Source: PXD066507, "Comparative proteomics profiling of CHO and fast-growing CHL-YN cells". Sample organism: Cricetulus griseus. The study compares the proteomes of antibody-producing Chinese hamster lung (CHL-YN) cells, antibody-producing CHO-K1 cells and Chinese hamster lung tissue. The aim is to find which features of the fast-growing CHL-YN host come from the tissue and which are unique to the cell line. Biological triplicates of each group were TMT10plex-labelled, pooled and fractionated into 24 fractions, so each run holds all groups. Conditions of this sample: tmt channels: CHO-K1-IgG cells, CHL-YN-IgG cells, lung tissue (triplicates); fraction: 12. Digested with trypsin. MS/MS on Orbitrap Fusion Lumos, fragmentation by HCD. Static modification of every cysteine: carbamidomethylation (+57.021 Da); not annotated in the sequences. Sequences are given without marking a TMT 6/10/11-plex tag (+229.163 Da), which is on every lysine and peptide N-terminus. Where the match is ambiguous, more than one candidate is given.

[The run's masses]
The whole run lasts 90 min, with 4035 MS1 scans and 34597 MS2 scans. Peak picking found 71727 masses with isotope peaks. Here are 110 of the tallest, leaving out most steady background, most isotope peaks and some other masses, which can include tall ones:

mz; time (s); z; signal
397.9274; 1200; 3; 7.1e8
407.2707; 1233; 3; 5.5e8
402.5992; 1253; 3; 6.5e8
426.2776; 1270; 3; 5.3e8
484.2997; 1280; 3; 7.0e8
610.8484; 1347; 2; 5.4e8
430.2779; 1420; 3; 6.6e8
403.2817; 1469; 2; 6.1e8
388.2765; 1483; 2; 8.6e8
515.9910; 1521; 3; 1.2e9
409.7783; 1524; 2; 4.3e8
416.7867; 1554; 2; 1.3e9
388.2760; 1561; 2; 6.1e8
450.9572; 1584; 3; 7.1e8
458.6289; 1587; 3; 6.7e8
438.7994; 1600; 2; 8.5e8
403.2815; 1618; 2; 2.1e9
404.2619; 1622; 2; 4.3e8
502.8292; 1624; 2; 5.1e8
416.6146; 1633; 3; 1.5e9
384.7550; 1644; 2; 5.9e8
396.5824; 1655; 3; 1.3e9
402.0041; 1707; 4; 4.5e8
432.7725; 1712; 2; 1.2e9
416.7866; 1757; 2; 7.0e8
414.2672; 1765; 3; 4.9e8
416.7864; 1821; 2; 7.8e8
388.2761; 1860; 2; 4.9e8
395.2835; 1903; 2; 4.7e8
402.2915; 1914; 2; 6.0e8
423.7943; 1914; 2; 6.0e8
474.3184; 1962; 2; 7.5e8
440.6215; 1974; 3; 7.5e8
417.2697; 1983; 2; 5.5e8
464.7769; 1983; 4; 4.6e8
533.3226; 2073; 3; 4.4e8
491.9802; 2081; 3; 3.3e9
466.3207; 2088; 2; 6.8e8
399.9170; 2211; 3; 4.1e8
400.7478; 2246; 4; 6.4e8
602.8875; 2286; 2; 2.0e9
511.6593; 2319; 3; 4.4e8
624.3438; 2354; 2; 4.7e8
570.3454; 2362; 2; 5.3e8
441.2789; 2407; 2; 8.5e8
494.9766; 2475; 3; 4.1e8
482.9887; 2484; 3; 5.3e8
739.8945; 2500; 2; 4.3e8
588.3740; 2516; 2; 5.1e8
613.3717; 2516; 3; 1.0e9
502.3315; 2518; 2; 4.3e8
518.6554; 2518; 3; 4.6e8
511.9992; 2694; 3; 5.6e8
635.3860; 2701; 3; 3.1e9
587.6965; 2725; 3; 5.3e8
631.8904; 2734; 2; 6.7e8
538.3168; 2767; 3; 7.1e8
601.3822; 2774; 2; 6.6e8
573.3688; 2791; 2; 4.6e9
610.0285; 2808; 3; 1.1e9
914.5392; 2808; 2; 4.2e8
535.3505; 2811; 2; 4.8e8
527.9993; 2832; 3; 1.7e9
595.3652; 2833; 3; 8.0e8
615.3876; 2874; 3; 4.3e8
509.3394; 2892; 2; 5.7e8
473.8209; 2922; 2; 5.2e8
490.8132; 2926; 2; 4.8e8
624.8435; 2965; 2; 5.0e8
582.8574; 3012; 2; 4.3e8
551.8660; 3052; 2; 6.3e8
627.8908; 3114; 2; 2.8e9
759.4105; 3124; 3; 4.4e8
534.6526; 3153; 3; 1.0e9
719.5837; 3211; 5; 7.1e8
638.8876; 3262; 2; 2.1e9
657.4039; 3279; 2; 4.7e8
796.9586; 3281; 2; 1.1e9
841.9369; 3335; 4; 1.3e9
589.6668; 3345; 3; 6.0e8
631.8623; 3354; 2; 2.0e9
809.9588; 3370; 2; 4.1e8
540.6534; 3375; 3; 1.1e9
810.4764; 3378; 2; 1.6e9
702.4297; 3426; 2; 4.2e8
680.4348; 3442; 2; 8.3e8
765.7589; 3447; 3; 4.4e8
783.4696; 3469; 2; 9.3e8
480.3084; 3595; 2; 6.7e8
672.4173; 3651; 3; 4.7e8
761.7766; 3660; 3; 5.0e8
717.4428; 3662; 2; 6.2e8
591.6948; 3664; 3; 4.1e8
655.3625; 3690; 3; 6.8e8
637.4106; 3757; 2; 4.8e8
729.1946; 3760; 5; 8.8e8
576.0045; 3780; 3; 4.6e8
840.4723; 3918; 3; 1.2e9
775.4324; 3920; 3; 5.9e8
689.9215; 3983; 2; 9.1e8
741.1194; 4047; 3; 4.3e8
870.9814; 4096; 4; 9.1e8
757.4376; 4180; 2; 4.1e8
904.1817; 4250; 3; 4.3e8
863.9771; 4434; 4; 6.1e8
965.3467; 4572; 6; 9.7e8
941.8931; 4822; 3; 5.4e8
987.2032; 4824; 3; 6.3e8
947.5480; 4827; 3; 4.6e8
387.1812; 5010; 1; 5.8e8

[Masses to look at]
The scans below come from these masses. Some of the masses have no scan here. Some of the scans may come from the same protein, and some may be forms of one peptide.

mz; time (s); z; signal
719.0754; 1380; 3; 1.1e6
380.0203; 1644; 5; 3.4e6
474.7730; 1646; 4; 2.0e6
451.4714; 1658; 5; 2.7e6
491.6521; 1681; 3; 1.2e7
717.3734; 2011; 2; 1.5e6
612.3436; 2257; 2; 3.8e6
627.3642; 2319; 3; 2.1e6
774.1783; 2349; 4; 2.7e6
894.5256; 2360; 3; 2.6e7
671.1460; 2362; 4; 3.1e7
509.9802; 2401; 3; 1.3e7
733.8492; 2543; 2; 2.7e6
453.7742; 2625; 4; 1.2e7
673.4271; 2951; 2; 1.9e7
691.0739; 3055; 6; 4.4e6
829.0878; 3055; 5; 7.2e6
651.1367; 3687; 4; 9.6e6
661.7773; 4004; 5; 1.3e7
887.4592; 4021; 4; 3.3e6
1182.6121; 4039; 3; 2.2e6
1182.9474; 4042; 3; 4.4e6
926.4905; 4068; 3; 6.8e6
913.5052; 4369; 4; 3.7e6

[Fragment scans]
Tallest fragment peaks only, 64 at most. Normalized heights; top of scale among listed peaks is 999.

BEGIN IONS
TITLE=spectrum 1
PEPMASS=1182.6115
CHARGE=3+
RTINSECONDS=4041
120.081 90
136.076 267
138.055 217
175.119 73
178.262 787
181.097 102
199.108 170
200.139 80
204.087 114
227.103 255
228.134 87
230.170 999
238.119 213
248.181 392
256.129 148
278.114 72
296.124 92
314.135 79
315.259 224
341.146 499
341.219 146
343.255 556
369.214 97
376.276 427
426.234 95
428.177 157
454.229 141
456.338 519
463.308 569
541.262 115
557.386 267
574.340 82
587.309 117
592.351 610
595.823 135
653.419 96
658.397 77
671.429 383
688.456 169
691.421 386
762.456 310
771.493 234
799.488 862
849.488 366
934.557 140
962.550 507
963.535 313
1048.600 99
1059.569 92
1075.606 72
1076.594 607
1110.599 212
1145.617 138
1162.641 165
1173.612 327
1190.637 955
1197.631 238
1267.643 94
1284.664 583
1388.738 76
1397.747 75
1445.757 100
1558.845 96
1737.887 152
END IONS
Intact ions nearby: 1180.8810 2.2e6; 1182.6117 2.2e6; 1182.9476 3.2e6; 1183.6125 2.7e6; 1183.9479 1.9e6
Sequence: IITNQYNNPTGLYSPENISSFNSAVESK
Estimated probability: 0.99
Peak labels: 120.081 is F immonium, 136.076 is Y immonium, 181.097 is int(PT-H2O), 199.108 is int(PT), 200.139 is int(NI-CO), 227.103 is int(PE), 228.134 is int(NI), 230.170 is intact tag, 238.119 is int(PTG-H2O), 256.129 is int(PTG), 278.114 is int(YN), 296.124 is int(SPE-H2O), 314.135 is int(SPE), 315.259 is a1, 341.146 is int(PEN), 343.255 is b1, 369.214 is int(PTGL), 376.276 is y1, 428.177 is int(SPEN), 454.229 is int(PENI), 456.338 is b2, 463.308 is y2, 541.262 is int(PENIS), 557.386 is b3, 574.340 is y3-H2O, 592.351 is y3, 653.419 is b4-H2O, 671.429 is b4, 691.421 is y4, 762.456 is y5, 771.493 is a5, 799.488 is b5, 849.488 is y6, 934.557 is a6, 962.550 is b6, 963.535 is y7, 1048.600 is a7, 1059.569 is b7-NH3, 1076.594 is b7, 1110.599 is y8, 1162.641 is a8, 1173.612 is b8-NH3, 1190.637 is b8, 1197.631 is y9, 1267.643 is y10-NH3, 1284.664 is y10, 1388.738 is b10, 1397.747 is y11, 1445.757 is b11, 1558.845 is b12, 1737.887 is y14

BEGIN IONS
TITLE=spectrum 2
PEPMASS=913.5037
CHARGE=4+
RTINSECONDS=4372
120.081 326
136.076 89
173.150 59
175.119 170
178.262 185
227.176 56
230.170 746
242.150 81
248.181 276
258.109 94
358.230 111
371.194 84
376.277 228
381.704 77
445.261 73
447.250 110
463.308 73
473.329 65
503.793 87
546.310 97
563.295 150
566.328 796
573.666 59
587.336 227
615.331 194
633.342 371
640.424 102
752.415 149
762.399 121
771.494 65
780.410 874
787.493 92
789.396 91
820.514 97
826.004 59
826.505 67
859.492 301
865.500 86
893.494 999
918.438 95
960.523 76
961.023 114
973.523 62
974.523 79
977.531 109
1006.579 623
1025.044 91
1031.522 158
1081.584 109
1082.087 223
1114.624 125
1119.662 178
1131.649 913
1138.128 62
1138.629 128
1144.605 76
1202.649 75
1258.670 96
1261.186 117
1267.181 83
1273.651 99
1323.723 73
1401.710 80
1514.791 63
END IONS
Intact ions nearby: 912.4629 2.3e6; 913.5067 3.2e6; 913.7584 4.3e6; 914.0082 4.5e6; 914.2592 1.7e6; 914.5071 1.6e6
Sequence: QSTSFLLLQEILESDGKGDPNKPSGFR
Estimated probability: 0.99
Peak labels: 120.081 is F immonium, 175.119 is y1, 227.176 is int(LL), 230.170 is intact tag, 242.150 is int(LQ), 258.109 is int(QE), 358.230 is b1, 371.194 is int(LQE), 445.261 is b2, 546.310 is b3, 563.295 is y5, 566.328 is y8++, 587.336 is int(DGKG), 615.331 is b4-H2O, 633.342 is b4, 752.415 is a5, 762.399 is b5-H2O, 780.410 is b5, 859.492 is y12++, 865.500 is a6, 893.494 is b6, 960.523 is y14++, 961.023 is y14++ 13C, 1006.579 is b7, 1025.044 is y15++, 1081.584 is y16++, 1082.087 is y16++ 13C, 1114.624 is y8-NH3, 1119.662 is b8, 1131.649 is y8, 1138.128 is y17++, 1138.629 is y17++ 13C, 1202.649 is y18++

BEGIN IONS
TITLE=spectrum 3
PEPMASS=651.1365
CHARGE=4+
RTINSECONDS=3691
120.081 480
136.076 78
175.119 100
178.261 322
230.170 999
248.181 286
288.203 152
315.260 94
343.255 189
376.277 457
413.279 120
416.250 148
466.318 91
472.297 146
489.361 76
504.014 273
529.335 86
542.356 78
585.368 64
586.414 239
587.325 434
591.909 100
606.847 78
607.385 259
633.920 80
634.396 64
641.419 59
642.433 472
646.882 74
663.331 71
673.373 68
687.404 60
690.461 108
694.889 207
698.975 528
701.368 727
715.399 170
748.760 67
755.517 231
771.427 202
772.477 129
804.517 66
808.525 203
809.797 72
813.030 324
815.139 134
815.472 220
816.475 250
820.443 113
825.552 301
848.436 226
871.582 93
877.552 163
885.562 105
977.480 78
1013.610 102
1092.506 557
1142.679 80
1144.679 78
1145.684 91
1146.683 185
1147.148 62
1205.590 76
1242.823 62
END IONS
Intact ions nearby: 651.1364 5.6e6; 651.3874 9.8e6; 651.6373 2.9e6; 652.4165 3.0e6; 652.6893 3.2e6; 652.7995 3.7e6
Sequence: IEDNFEDIITKPPVRK
Estimated probability: 0.99
Peak labels: 120.081 is F immonium, 230.170 is intact tag, 315.260 is a1, 343.255 is b1, 376.277 is y1, 413.279 is y5++, 466.318 is y8+++, 472.297 is b2, 504.014 is y9+++, 542.356 is y10+++, 585.368 is y11+++, 587.325 is b3, 591.909 is y6++, 633.920 is y7-NH3++, 634.396 is y12+++, 642.433 is y7++, 646.882 is p-NH3++++, 673.373 is a4, 690.461 is y8-NH3++, 698.975 is y8++, 701.368 is b4, 755.517 is y9++, 804.517 is y10-NH3++, 808.525 is y5-NH3, 813.030 is y10++, 820.443 is a5, 825.552 is y5, 848.436 is b5, 877.552 is y11++, 977.480 is b6, 1092.506 is b7, 1205.590 is b8

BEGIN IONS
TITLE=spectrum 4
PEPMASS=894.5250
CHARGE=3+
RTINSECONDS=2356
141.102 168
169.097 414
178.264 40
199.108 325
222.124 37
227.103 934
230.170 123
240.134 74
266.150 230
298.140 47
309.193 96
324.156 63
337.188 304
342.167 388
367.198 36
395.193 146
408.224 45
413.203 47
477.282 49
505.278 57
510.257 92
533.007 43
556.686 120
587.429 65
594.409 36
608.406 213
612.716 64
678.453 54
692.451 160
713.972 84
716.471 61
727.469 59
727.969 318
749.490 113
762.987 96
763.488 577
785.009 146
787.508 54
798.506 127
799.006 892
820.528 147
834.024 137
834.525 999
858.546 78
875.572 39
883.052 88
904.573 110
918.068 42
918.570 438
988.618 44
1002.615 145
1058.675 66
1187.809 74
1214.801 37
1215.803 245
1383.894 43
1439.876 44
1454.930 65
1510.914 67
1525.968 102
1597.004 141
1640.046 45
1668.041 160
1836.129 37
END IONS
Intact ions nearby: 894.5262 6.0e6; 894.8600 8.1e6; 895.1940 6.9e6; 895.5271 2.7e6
Sequence: KEAAKPAAAAAPAPAPAPAPEP
Estimated probability: 0.99
Peak labels: 141.102 is int(PA-CO), 169.097 is int(PA), 227.103 is y2-H2O, 230.170 is intact tag, 240.134 is int(PAA), 266.150 is int(PAP), 298.140 is int(APE), 324.156 is y3-H2O, 337.188 is int(APAP), 342.167 is y3, 395.193 is y4-H2O, 413.203 is y4, 505.278 is int(PAPAPA), 510.257 is y5, 587.429 is b1, 608.406 is b5++, 692.451 is b7++, 716.471 is b2, 727.969 is b8++, 763.488 is b9++, 787.508 is b3, 799.006 is b10++, 834.525 is b11++, 858.546 is b4, 883.052 is b12++, 918.570 is b13++, 1002.615 is b15++, 1187.809 is a5, 1215.803 is b5, 1383.894 is b7, 1454.930 is b8, 1525.968 is b9, 1597.004 is b10, 1640.046 is a11, 1668.041 is b11, 1836.129 is b13

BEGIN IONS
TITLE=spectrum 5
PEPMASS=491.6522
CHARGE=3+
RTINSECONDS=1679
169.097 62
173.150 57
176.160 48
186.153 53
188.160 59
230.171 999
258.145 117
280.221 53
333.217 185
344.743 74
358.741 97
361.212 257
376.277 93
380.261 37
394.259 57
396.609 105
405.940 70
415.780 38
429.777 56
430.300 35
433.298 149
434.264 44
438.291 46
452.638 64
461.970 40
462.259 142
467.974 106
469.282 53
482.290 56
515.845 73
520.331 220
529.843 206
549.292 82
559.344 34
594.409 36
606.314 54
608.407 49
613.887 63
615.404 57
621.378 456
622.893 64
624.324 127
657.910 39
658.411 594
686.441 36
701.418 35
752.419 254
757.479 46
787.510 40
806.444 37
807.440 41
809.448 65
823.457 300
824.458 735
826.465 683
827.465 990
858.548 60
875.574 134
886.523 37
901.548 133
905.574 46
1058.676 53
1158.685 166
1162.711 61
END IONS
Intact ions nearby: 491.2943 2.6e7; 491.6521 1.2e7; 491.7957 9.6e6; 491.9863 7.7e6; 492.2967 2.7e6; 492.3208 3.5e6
Relative to scan 4, the neutral mass is about 1208.62 Da lighter. The peaks in common include scan 4's b3, b4 and b5++.
Sequence: KEAAKPAA
Estimated probability: 0.80
Peak labels: 230.171 is intact tag, 258.145 is y3, 358.741 is b2++, 394.259 is b3++, 429.777 is b4++, 608.407 is b5++, 615.404 is y4, 686.441 is y5, 757.479 is y6, 787.510 is b3, 858.548 is b4, 886.523 is y7

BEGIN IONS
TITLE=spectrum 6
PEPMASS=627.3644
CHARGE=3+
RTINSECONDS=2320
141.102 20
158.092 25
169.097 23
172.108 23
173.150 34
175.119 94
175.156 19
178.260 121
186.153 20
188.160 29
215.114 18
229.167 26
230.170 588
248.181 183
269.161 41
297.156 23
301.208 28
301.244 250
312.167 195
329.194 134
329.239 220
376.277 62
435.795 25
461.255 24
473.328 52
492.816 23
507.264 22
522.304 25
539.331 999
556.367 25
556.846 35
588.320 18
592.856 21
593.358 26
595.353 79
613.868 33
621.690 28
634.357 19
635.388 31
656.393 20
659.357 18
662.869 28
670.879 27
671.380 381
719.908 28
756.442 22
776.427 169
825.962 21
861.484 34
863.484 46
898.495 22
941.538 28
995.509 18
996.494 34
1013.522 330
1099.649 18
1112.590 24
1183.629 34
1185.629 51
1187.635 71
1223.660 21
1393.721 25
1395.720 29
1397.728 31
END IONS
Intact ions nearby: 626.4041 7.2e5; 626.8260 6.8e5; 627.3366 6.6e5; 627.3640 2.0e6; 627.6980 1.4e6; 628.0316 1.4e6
Sequence: VPSKNQNDPLPGR
Estimated probability: 0.99
Peak labels: 158.092 is y1-NH3, 175.119 is y1, 215.114 is y2-NH3, 230.170 is intact tag, 301.244 is a1, 312.167 is y3-NH3, 329.194 is y3, 329.239 is b1, 435.795 is b4++, 492.816 is b5++, 522.304 is y5-NH3, 539.331 is y5, 556.846 is b6++, 613.868 is b7++, 621.690 is p-NH3+++, 656.393 is int(PSKN), 662.869 is b8-NH3++, 671.380 is b8++, 719.908 is b9++, 776.427 is y12++, 898.495 is int(PSKNQN)

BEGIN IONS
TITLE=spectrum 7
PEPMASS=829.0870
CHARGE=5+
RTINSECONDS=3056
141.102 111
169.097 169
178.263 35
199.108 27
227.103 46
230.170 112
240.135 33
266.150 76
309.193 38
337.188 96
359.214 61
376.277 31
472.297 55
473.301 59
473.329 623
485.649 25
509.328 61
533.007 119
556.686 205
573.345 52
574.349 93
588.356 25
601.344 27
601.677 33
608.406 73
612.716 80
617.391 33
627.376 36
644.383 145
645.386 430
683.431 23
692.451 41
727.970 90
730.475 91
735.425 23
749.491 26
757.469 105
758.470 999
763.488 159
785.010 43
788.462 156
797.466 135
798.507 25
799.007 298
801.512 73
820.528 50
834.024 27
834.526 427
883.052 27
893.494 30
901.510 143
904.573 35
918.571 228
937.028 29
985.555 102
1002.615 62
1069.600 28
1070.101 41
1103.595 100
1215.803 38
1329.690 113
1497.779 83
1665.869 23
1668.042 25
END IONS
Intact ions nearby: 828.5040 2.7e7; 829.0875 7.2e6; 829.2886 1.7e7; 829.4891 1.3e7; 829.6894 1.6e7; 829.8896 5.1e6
Compared with scan 4, this peptide measures about 1459.85 Da heavier. Shared peaks include scan 4's b8++, b9++, b10++, b11, b11++, b12++, b13++ and b15++.
Sequence: KEAAKPAAAAAPAPAPAPAPEPLKDSAFDPK
Estimated probability: 0.98
Peak labels: 141.102 is int(PA-CO), 169.097 is int(PA), 199.108 is int(PE-CO), 227.103 is int(PE), 230.170 is intact tag, 240.135 is int(PAA), 266.150 is int(PAP), 337.188 is int(APAP), 359.214 is y4-H2O++, 376.277 is y1, 473.329 is y2, 485.649 is b8+++, 509.328 is b9+++, 533.007 is b10+++, 556.686 is b11+++, 588.356 is y3, 601.344 is y12+++, 601.677 is y12+++ 13C, 608.406 is b5++, 612.716 is b13+++, 683.431 is int(PLKD), 692.451 is b7++, 727.970 is b8++, 735.425 is y4, 763.488 is b9++, 788.462 is y10++, 799.007 is b10++, 834.526 is b11++, 883.052 is b12++, 893.494 is y6, 901.510 is y12++, 918.571 is b13++, 937.028 is y13++, 985.555 is y14++, 1002.615 is b15++, 1069.600 is y16++, 1070.101 is y16++ 13C, 1215.803 is b5, 1668.042 is b11

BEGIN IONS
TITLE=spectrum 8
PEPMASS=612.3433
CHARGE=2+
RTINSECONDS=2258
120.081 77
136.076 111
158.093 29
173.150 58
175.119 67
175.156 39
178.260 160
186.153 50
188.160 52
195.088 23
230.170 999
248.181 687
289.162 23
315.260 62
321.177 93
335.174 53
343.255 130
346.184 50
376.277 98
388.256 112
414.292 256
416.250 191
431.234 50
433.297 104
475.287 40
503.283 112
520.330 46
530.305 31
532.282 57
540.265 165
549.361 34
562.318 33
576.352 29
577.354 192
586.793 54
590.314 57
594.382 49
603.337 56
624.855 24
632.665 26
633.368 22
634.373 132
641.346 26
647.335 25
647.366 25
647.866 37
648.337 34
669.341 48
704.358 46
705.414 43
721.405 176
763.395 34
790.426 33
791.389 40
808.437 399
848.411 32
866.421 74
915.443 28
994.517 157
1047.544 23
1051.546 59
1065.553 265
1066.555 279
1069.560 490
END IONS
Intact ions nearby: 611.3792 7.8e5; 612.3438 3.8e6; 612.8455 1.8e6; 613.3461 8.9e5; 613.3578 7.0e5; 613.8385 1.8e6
Sequence: WSSGGSGK
Estimated probability: 0.99
Peak labels: 230.170 is intact tag, 376.277 is y1, 388.256 is a1, 416.250 is b1, 433.297 is y2, 475.287 is a2, 503.283 is b2, 520.330 is y3, 562.318 is a3, 577.354 is y4, 590.314 is b3, 603.337 is p-H2O++, 634.373 is y5, 647.335 is b4, 704.358 is b5, 721.405 is y6, 763.395 is a6, 790.426 is y7-H2O, 791.389 is b6, 808.437 is y7, 848.411 is b7

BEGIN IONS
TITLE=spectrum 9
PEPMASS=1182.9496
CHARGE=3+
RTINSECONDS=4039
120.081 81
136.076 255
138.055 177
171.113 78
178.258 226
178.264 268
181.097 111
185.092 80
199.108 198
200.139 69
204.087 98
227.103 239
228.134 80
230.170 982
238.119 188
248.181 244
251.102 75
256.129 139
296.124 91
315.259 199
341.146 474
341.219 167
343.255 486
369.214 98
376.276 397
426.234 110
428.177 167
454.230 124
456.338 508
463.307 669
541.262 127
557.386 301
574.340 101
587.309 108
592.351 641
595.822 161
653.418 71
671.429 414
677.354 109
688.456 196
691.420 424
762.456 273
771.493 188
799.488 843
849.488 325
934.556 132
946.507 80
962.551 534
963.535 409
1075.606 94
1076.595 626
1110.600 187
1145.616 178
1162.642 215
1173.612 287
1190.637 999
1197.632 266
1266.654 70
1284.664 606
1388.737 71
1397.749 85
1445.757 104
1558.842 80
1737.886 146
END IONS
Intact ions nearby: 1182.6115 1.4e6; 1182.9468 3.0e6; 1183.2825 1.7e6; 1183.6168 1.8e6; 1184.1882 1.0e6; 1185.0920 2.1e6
Sequence: IITNQYNNPTGLYSPENISSFNSAVESK picked at isotope +1
Estimated probability: 0.99
Peak labels: 120.081 is F immonium, 136.076 is Y immonium, 171.113 is int(GL), 181.097 is int(PT-H2O), 185.092 is int(SP), 199.108 is int(PT), 200.139 is int(NI-CO), 227.103 is int(PE), 228.134 is int(NI), 230.170 is intact tag, 238.119 is int(PTG-H2O), 251.102 is int(YS), 256.129 is int(PTG), 315.259 is a1, 341.146 is int(PEN), 343.255 is b1, 369.214 is int(PTGL), 376.276 is y1, 428.177 is int(SPEN), 454.230 is int(PENI), 456.338 is b2, 463.307 is y2, 541.262 is int(PENIS), 557.386 is b3, 574.340 is y3-H2O, 592.351 is y3, 653.418 is b4-H2O, 671.429 is b4, 691.420 is y4, 762.456 is y5, 771.493 is a5, 799.488 is b5, 849.488 is y6, 934.556 is a6, 946.507 is y7-NH3, 962.551 is b6, 963.535 is y7, 1076.595 is b7, 1110.600 is y8, 1162.642 is a8, 1173.612 is b8-NH3, 1190.637 is b8, 1197.632 is y9, 1266.654 is y10-H2O, 1284.664 is y10, 1388.737 is b10, 1397.749 is y11, 1445.757 is b11, 1558.842 is b12, 1737.886 is y14

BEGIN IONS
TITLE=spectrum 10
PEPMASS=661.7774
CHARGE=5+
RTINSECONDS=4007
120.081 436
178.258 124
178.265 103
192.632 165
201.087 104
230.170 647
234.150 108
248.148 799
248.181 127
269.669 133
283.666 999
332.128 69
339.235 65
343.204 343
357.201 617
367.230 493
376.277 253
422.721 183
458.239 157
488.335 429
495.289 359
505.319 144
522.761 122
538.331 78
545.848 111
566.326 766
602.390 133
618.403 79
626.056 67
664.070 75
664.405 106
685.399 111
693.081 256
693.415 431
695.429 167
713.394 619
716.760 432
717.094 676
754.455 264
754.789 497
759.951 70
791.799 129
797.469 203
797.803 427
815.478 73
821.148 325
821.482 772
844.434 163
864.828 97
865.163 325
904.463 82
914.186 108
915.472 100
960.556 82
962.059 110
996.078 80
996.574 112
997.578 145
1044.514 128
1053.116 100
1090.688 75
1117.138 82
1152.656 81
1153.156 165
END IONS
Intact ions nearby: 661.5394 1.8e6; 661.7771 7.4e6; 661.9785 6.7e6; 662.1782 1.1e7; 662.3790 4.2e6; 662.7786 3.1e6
Sequence: HQAFMAELASNKEWLDKIEK
Estimated probability: 0.99
Peak labels: 120.081 is F immonium, 201.087 is int(AE), 230.170 is intact tag, 248.148 is b2++, 283.666 is b3++, 332.128 is int(MAE), 339.235 is a1, 357.201 is b4++, 367.230 is b1, 376.277 is y1, 422.721 is b5++, 458.239 is b6++, 488.335 is y4++, 495.289 is b2, 505.319 is y2, 522.761 is b7++, 538.331 is a3, 545.848 is y5++, 566.326 is b3, 602.390 is y6++, 618.403 is y3, 626.056 is y9+++, 664.070 is y10+++, 664.405 is y10+++ 13C, 685.399 is a4, 693.081 is y11+++, 693.415 is y11+++ 13C, 695.429 is y7++, 713.394 is b4, 716.760 is y12+++, 717.094 is y12+++ 13C, 754.455 is y13+++, 754.789 is y13+++ 13C, 759.951 is y8++, 797.469 is y14+++, 797.803 is y14+++ 13C, 821.148 is y15+++, 821.482 is y15+++ 13C, 844.434 is b5, 864.828 is y16+++, 915.472 is b6, 1044.514 is b7, 1090.688 is y5

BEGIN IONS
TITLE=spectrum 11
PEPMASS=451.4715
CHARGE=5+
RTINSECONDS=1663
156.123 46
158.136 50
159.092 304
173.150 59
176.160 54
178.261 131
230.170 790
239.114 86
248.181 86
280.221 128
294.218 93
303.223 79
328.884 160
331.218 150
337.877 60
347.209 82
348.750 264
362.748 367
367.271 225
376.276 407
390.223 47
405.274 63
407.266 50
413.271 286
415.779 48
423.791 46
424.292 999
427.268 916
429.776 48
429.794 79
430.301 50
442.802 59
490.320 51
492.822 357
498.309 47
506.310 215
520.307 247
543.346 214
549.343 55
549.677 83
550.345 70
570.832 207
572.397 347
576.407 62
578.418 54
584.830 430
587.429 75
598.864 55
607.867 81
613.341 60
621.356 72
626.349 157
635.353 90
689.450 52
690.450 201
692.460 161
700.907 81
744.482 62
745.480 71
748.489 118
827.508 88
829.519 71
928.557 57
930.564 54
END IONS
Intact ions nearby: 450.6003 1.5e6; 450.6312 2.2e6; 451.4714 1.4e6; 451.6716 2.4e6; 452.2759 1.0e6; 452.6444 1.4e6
Sequence: KHEWETHNKK
Estimated probability: 0.99
Peak labels: 159.092 is W immonium, 230.170 is intact tag, 239.114 is int(TH), 294.218 is b1++, 328.884 is y4+++, 347.209 is b4+++, 362.748 is b2++, 367.271 is y2++, 376.276 is y1, 390.223 is b5+++, 415.779 is y3-NH3++, 424.292 is y3++, 427.268 is b3++, 492.822 is y4++, 520.307 is b4++, 543.346 is y5++, 584.830 is b5++, 587.429 is b1, 598.864 is y6-H2O++, 607.867 is y6++, 626.349 is b6-H2O++, 635.353 is b6++, 700.907 is y7++

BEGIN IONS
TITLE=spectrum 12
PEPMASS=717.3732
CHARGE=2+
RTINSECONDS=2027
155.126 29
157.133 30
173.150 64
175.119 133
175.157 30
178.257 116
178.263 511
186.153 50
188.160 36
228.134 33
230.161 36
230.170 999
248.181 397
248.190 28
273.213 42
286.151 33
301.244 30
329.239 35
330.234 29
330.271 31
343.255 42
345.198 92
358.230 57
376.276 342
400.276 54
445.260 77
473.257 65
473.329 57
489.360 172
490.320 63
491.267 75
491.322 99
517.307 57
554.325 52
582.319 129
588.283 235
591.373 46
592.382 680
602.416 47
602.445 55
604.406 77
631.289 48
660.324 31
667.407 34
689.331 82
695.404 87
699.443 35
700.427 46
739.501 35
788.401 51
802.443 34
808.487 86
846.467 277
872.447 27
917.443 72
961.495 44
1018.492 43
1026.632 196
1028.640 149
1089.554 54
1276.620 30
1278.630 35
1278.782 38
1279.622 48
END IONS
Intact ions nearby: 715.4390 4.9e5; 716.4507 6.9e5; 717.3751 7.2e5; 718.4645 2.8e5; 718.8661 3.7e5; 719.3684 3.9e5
Sequence: DQN(deam)TVETLQR
Estimated probability: 0.99
Peak labels: 175.119 is y1, 230.170 is intact tag, 286.151 is y2-NH3, 345.198 is b1, 445.260 is a2, 473.257 is b2, 517.307 is y4, 588.283 is b3, 689.331 is b4, 788.401 is b5, 846.467 is y7, 917.443 is b6, 961.495 is y8, 1018.492 is b7, 1089.554 is y9

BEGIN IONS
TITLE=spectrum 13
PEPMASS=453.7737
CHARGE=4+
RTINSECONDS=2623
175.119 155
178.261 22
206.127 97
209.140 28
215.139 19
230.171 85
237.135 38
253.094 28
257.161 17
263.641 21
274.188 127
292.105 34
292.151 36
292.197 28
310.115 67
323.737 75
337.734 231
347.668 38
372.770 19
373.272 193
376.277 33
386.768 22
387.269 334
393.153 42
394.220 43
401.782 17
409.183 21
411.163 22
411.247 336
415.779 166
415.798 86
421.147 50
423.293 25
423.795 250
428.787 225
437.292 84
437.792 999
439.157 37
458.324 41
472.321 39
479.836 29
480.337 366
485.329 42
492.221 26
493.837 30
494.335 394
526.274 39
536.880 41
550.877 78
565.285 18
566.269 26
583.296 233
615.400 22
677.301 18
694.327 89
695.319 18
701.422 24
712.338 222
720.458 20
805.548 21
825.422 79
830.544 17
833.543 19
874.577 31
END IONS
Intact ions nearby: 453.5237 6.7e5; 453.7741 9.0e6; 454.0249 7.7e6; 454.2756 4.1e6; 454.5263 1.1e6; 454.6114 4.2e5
Sequence: SKVTLLEGDHVR
Estimated probability: 0.99
Peak labels: 175.119 is y1, 206.127 is y3++, 209.140 is int(HV-CO), 215.139 is int(TL), 230.171 is intact tag, 237.135 is int(HV), 253.094 is int(DH), 257.161 is y2-NH3, 263.641 is y4++, 274.188 is y2, 292.151 is y5++, 310.115 is int(GDH), 337.734 is b2++, 347.668 is y6-H2O++, 387.269 is b3++, 394.220 is y3-NH3, 409.183 is int(GDHV), 411.247 is y3, 428.787 is b4-H2O++, 437.792 is b4++, 439.157 is int(EGDH), 485.329 is b5-H2O++, 494.335 is b5++, 526.274 is y4, 550.877 is b6++, 565.285 is y5-H2O, 566.269 is y5-NH3, 583.296 is y5, 615.400 is b7++, 694.327 is y6-H2O, 701.422 is b9++, 712.338 is y6, 825.422 is y7, 874.577 is b4

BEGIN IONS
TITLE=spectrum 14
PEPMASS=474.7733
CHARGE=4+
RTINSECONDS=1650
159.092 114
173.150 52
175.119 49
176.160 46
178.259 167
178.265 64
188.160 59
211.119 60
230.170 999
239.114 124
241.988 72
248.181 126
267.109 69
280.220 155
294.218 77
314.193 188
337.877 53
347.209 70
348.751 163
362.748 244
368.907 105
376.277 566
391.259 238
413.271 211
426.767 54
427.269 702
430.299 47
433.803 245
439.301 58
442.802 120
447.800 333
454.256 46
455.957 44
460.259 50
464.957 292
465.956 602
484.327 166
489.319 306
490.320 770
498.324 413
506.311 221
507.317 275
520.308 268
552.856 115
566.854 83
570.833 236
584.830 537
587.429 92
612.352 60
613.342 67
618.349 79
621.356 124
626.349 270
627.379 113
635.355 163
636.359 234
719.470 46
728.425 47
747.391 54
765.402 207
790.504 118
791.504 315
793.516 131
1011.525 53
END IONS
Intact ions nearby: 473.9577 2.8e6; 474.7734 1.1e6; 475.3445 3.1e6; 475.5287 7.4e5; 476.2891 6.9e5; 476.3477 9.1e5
Against scan 11, this peptide measures about 357.26 Da lighter. Recurring here: that scan's b1++, b2++, b3++, b4++, b4+++, b5++, b6++ and y1. Shifted by that mass, divided by the ion's charge: that scan's y4++ to 314.193 (y3++ here).
Sequence: KHEWETHNK
Estimated probability: 0.99
Peak labels: 159.092 is W immonium, 230.170 is intact tag, 294.218 is b1++, 314.193 is y3++, 347.209 is b4+++, 362.748 is b2++, 376.277 is y1, 427.269 is b3++, 490.320 is y2, 520.308 is b4++, 584.830 is b5++, 587.429 is b1, 626.349 is b6-H2O++, 627.379 is y3, 635.355 is b6++, 728.425 is y4

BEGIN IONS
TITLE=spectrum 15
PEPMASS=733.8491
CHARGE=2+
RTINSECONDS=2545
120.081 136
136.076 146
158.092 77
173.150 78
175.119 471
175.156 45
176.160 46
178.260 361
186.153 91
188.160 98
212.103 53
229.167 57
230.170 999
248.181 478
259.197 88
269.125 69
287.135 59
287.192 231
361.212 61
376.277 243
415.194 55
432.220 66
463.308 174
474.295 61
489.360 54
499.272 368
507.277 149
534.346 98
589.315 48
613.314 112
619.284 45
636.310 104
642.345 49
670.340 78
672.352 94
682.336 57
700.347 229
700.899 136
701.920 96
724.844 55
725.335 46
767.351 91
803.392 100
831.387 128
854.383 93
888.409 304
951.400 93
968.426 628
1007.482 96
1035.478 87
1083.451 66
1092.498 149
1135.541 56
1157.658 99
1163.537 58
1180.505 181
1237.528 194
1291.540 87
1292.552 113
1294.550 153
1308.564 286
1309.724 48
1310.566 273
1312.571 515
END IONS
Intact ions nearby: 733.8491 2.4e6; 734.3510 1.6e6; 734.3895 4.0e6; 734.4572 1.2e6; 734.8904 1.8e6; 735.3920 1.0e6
Sequence: GPDNSMGFGAER
Estimated probability: 0.99
Peak labels: 120.081 is F immonium, 158.092 is y1-NH3, 175.119 is y1, 230.170 is intact tag, 259.197 is a1, 287.135 is y2-NH3, 287.192 is b1, 415.194 is y4-NH3, 432.220 is y4, 499.272 is b3, 613.314 is b4, 619.284 is y6-NH3, 636.310 is y6, 672.352 is a5, 682.336 is b5-H2O, 700.347 is b5, 724.844 is p-H2O++, 725.335 is p-NH3++, 767.351 is y7, 803.392 is a6, 831.387 is b6, 854.383 is y8, 888.409 is b7, 951.400 is y9-NH3, 968.426 is y9, 1007.482 is a8, 1035.478 is b8, 1083.451 is y10, 1092.498 is b9, 1135.541 is a10, 1163.537 is b10, 1180.505 is y11

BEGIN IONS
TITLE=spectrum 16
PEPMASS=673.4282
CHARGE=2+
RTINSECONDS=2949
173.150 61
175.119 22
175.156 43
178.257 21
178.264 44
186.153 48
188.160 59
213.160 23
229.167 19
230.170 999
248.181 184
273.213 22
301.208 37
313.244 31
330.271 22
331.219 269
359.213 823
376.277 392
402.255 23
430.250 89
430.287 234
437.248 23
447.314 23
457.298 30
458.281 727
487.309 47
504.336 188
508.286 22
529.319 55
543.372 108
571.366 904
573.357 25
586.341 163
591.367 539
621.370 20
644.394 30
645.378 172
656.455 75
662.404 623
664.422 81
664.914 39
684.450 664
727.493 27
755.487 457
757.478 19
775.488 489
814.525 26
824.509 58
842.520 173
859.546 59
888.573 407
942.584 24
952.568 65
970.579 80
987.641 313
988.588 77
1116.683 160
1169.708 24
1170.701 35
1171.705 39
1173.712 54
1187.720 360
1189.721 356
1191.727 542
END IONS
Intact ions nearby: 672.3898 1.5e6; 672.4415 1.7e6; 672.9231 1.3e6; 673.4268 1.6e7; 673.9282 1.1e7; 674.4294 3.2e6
Sequence: EVLLASQK
Estimated probability: 0.99
Peak labels: 213.160 is int(VL), 230.170 is intact tag, 331.219 is a1, 359.213 is b1, 376.277 is y1, 430.287 is a2, 458.281 is b2, 487.309 is y2-NH3, 504.336 is y2, 543.372 is a3, 571.366 is b3, 573.357 is y3-H2O, 591.367 is y3, 644.394 is y4-H2O, 645.378 is y4-NH3, 656.455 is a4, 662.404 is y4, 664.422 is p-H2O++, 664.914 is p-NH3++, 684.450 is b4, 727.493 is a5, 755.487 is b5, 757.478 is y5-H2O, 775.488 is y5, 814.525 is a6, 824.509 is b6-H2O, 842.520 is b6, 888.573 is y6, 942.584 is a7, 952.568 is b7-H2O, 970.579 is b7, 987.641 is y7

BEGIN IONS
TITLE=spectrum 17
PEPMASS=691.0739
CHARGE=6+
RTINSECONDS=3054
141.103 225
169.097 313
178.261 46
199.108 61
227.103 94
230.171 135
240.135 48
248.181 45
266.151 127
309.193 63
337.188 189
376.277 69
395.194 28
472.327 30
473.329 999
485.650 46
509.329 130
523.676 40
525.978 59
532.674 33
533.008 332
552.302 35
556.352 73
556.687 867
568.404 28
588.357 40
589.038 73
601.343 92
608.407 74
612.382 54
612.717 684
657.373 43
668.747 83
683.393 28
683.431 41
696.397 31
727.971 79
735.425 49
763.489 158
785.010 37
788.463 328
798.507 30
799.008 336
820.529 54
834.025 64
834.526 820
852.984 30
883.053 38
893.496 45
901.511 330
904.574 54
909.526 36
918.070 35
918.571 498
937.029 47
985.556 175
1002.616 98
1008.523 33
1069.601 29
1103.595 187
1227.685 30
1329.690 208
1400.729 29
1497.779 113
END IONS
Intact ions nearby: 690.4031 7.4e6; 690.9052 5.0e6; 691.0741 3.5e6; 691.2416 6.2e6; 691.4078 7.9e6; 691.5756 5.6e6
The same neutral mass as scan 7, in a different charge state and at about the same time. Shared peaks include that scan's y4, y6, y10++, y12++, y12+++, y13++, y14++ and y16++.
Sequence: KEAAKPAAAAAPAPAPAPAPEPLKDSAFDPK
Estimated probability: 0.99
Peak labels: 141.103 is int(PA-CO), 169.097 is int(PA), 199.108 is int(PE-CO), 227.103 is int(PE), 230.171 is intact tag, 240.135 is int(PAA), 266.151 is int(PAP), 337.188 is int(APAP), 376.277 is y1, 395.194 is int(PAPE), 473.329 is y2, 485.650 is b8+++, 509.329 is b9+++, 525.978 is y10+++, 533.008 is b10+++, 556.687 is b11+++, 568.404 is int(PLK), 588.357 is y3, 589.038 is b12+++, 601.343 is y12+++, 608.407 is b5++, 612.717 is b13+++, 657.373 is y14+++, 668.747 is b15+++, 683.393 is y8++, 683.431 is int(PLKD), 727.971 is b8++, 735.425 is y4, 763.489 is b9++, 788.463 is y10++, 799.008 is b10++, 834.526 is b11++, 852.984 is y11++, 883.053 is b12++, 893.496 is y6, 901.511 is y12++, 909.526 is int(PEPLKD), 918.571 is b13++, 937.029 is y13++, 985.556 is y14++, 1002.616 is b15++, 1008.523 is y7, 1069.601 is y16++

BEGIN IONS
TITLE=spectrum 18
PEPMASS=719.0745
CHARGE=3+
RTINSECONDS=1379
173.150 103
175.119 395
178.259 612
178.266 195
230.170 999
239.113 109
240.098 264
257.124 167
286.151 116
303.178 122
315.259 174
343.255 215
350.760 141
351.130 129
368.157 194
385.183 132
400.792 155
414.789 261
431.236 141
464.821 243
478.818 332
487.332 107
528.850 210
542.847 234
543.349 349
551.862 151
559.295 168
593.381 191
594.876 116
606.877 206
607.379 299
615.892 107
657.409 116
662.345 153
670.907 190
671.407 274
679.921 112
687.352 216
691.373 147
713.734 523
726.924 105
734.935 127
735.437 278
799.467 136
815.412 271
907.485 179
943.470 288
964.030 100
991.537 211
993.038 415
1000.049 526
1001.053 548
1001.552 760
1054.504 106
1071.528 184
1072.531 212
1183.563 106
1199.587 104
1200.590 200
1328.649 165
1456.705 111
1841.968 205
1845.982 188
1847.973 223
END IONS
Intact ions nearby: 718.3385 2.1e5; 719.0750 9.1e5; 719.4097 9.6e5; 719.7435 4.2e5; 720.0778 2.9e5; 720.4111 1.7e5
Sequence: LKQQQQQQQQQQR
Estimated probability: 0.99
Peak labels: 175.119 is y1, 230.170 is intact tag, 286.151 is y2-NH3, 303.178 is y2, 315.259 is a1, 343.255 is b1, 350.760 is b2++, 385.183 is int(QQQ), 414.789 is b3++, 431.236 is y3, 478.818 is b4++, 542.847 is b5++, 559.295 is y4, 606.877 is b6++, 607.379 is b6++ 13C, 670.907 is b7++, 671.407 is b7++ 13C, 687.352 is y5, 734.935 is b8++, 815.412 is y6, 943.470 is y7, 1054.504 is y8-NH3, 1071.528 is y8, 1072.531 is y8 13C, 1199.587 is y9

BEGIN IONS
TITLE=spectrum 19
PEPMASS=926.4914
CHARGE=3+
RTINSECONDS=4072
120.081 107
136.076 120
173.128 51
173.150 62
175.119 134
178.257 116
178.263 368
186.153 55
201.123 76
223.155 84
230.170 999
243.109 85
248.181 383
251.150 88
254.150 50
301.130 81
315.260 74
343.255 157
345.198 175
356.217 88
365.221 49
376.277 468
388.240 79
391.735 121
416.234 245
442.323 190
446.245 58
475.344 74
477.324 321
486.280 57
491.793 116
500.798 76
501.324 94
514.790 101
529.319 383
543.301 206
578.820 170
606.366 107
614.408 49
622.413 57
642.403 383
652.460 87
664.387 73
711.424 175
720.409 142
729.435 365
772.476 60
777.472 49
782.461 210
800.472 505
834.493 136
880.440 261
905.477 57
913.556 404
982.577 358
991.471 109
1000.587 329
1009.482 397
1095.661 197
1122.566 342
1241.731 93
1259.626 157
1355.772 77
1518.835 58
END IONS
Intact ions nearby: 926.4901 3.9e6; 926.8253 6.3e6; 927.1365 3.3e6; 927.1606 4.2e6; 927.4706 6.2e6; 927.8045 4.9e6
Sequence: DALLSALSIQNYHLECNETK
Estimated probability: 0.99
Peak labels: 136.076 is Y immonium, 173.128 is int(LS-CO), 201.123 is int(LS), 223.155 is int(HL-CO), 230.170 is intact tag, 243.109 is int(QN), 251.150 is int(HL), 301.130 is int(YH), 345.198 is b1, 376.277 is y1, 388.240 is a2, 416.234 is b2, 477.324 is y2, 501.324 is a3, 529.319 is b3, 606.366 is y3, 614.408 is a4, 642.403 is b4, 711.424 is b5-H2O, 720.409 is y4, 729.435 is b5, 772.476 is a6, 782.461 is b6-H2O, 800.472 is b6, 880.440 is y5, 913.556 is b7, 982.577 is b8-H2O, 991.471 is y6-H2O, 1000.587 is b8, 1009.482 is y6, 1095.661 is b9-H2O, 1122.566 is y7, 1241.731 is b10, 1259.626 is y8, 1355.772 is b11, 1518.835 is b12

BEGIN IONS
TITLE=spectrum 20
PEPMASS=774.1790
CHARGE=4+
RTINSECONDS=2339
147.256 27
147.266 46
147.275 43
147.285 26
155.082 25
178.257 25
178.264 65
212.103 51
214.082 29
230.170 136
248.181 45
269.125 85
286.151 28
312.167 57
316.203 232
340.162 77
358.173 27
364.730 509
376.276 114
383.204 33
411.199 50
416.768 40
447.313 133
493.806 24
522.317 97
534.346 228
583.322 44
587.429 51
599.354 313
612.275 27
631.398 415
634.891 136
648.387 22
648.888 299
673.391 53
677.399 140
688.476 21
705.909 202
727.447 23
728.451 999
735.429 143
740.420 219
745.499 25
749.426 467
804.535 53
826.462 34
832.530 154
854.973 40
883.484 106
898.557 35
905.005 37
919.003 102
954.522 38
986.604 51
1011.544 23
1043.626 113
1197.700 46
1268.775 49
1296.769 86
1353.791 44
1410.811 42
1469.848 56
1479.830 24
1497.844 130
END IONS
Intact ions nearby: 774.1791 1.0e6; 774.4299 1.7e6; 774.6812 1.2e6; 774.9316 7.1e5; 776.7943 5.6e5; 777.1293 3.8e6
Sequence: KTGSPGGPGVGGSPGGGAAGGSSGLPPSAK
Estimated probability: 0.99
Peak labels: 155.082 is int(PG), 212.103 is int(PGG), 230.170 is intact tag, 269.125 is int(GGPG), 316.203 is y4++, 340.162 is int(PGGGA), 364.730 is y5++, 376.276 is y1, 411.199 is int(PGGGAA), 416.768 is b4++, 447.313 is y2, 493.806 is b6++, 522.317 is b7++, 534.346 is y3, 587.429 is b1, 599.354 is b9++, 631.398 is y4, 648.888 is b10++, 677.399 is b11++, 688.476 is b2, 705.909 is b12++, 728.451 is y5, 740.420 is b13-H2O++, 745.499 is b3, 749.426 is b13++, 804.535 is a4, 826.462 is b15++, 832.530 is b4, 854.973 is b16++, 883.484 is b17++, 898.557 is y7, 919.003 is b18++, 954.522 is b19++, 986.604 is b6, 1011.544 is b21++, 1043.626 is b7, 1197.700 is b9, 1268.775 is a10, 1296.769 is b10, 1353.791 is b11, 1410.811 is b12, 1469.848 is a13, 1479.830 is b13-H2O, 1497.844 is b13

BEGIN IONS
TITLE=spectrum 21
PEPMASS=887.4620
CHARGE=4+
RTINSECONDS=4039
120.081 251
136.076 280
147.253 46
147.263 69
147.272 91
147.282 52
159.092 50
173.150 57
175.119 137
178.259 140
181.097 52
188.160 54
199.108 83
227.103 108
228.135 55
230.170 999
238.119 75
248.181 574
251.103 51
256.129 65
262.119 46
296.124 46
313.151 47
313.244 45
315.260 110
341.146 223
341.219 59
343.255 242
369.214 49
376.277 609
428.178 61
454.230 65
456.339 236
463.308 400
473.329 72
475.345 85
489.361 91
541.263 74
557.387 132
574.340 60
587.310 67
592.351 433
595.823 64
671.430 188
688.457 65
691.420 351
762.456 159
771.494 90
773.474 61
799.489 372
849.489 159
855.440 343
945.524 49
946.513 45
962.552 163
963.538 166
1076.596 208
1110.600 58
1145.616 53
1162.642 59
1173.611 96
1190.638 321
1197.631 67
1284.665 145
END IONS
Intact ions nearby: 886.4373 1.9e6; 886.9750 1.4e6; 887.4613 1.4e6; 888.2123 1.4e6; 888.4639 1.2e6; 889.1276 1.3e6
Sequence: IITNQYNNPTGLYSPENISSFNSAVESK picked at isotope +1
Estimated probability: 0.99
Peak labels: 120.081 is F immonium, 136.076 is Y immonium, 181.097 is int(PT-H2O), 199.108 is int(PT), 227.103 is int(PE), 228.135 is int(NI), 230.170 is intact tag, 238.119 is int(PTG-H2O), 251.103 is int(YS), 256.129 is int(PTG), 262.119 is int(FN), 313.151 is int(NPT), 315.260 is a1, 341.146 is int(PEN), 343.255 is b1, 369.214 is int(PTGL), 376.277 is y1, 428.178 is int(SPEN), 454.230 is int(PENI), 456.339 is b2, 463.308 is y2, 541.263 is int(PENIS), 557.387 is b3, 574.340 is y3-H2O, 592.351 is y3, 671.430 is b4, 691.420 is y4, 762.456 is y5, 771.494 is a5, 799.489 is b5, 849.489 is y6, 945.524 is b6-NH3, 946.513 is y7-NH3, 962.552 is b6, 963.538 is y7, 1076.596 is b7, 1110.600 is y8, 1162.642 is a8, 1173.611 is b8-NH3, 1190.638 is b8, 1197.631 is y9, 1284.665 is y10

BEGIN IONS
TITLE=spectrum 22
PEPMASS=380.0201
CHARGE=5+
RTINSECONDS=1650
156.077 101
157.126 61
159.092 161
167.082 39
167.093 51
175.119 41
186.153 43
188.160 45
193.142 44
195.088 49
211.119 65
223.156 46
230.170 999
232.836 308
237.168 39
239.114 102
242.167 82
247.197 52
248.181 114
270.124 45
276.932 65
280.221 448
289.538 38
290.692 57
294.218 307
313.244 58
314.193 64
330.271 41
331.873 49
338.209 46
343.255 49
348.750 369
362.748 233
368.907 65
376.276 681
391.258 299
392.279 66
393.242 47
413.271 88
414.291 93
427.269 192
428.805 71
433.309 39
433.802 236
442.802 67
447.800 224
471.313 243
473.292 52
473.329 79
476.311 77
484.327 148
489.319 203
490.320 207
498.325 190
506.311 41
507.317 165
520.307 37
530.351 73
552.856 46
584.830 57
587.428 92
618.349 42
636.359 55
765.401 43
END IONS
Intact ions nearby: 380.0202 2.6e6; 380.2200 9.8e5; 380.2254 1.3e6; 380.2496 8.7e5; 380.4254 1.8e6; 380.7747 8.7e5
Same neutral mass as scan 14, in a different charge state and at about the same time. Shared peaks include that scan's b1++, b2++, b3++, b4++, b5++, y1, y2 and y3++.
Sequence: KHEWETHNK
Estimated probability: 0.99
Peak labels: 159.092 is W immonium, 230.170 is intact tag, 242.167 is b2+++, 294.218 is b1++, 314.193 is y3++, 362.748 is b2++, 376.276 is y1, 427.269 is b3++, 473.292 is y2-NH3, 490.320 is y2, 520.307 is b4++, 584.830 is b5++, 587.428 is b1

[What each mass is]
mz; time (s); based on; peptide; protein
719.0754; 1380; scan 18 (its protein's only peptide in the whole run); LKQQQQQQQQQQR; DHX29 (rests on one peptide)
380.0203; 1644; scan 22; KHEWETHNK; Sptbn1
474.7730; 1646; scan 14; KHEWETHNK; Sptbn1
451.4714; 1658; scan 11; KHEWETHNKK; Sptbn1
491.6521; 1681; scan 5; KEAAKPAA (uncertain); Integrin beta (G3HGD1), if the peptide is right
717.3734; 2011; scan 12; DQN(deam)TVETLQR; Sptbn1
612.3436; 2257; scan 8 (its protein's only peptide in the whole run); WSSGGSGK; Get4 (rests on one peptide)
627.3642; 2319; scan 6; VPSKNQNDPLPGR; Csde1
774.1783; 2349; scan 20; KTGSPGGPGVGGSPGGGAAGGSSGLPPSAK; Dync1li1
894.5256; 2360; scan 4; KEAAKPAAAAAPAPAPAPAPEP; Integrin beta (G3HGD1)
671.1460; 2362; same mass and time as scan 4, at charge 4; KEAAKPAAAAAPAPAPAPAPEP; Integrin beta (G3HGD1)
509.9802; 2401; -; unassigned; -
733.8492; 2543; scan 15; GPDNSMGFGAER; Csde1
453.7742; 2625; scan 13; SKVTLLEGDHVR; Csde1
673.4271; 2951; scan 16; EVLLASQK; Mrps16
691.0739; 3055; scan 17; KEAAKPAAAAAPAPAPAPAPEPLKDSAFDPK; Integrin beta (G3HGD1)
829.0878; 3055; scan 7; KEAAKPAAAAAPAPAPAPAPEPLKDSAFDPK; Integrin beta (G3HGD1)
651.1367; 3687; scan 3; IEDNFEDIITKPPVRK; Dync1li1
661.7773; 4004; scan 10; HQAFMAELASNKEWLDKIEK; Sptbn1
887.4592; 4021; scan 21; IITNQYNNPTGLYSPENISSFNSAVESK picked at isotope +1; Pdlim1
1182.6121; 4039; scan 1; IITNQYNNPTGLYSPENISSFNSAVESK; Pdlim1
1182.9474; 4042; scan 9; IITNQYNNPTGLYSPENISSFNSAVESK picked at isotope +1; Pdlim1
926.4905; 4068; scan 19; DALLSALSIQNYHLECNETK; Sptbn1
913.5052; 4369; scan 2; QSTSFLLLQEILESDGKGDPNKPSGFR; Pdlim1

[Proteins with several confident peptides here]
- Scans 1, 2, 9 and 21: 2 peptides of PDZ and LIM domain 1 (elfin) (Pdlim1, G3HXY1). These scans cover residues 139-166 and 212-238 of its 329 residues.
- Scans 3 and 20: 2 peptides of Dynein light intermediate chain (Dync1li1, A0A8C2QLB3). These scans cover residues 345-360 and 455-484 of its 523 residues.
- Scans 4, 7 and 17: 2 peptides of Integrin beta (I79_009655, G3HGD1). These scans cover residues 10-40 of its 975 residues. Scan 5 may belong here too.
- Scans 6, 13 and 15: 3 peptides of Cold shock domain-containing protein E1 (Csde1, A0A8C2MFU6). These scans cover residues 274-286, 306-317 and 778-789 of its 798 residues.
- Scans 10, 11, 12, 14, 19 and 22: 5 peptides of Spectrin beta chain (Sptbn1, A0A8C2QCP7). These scans cover residues 949-968, 1316-1335, 1835-1844 and 2206-2215 of its 2363 residues.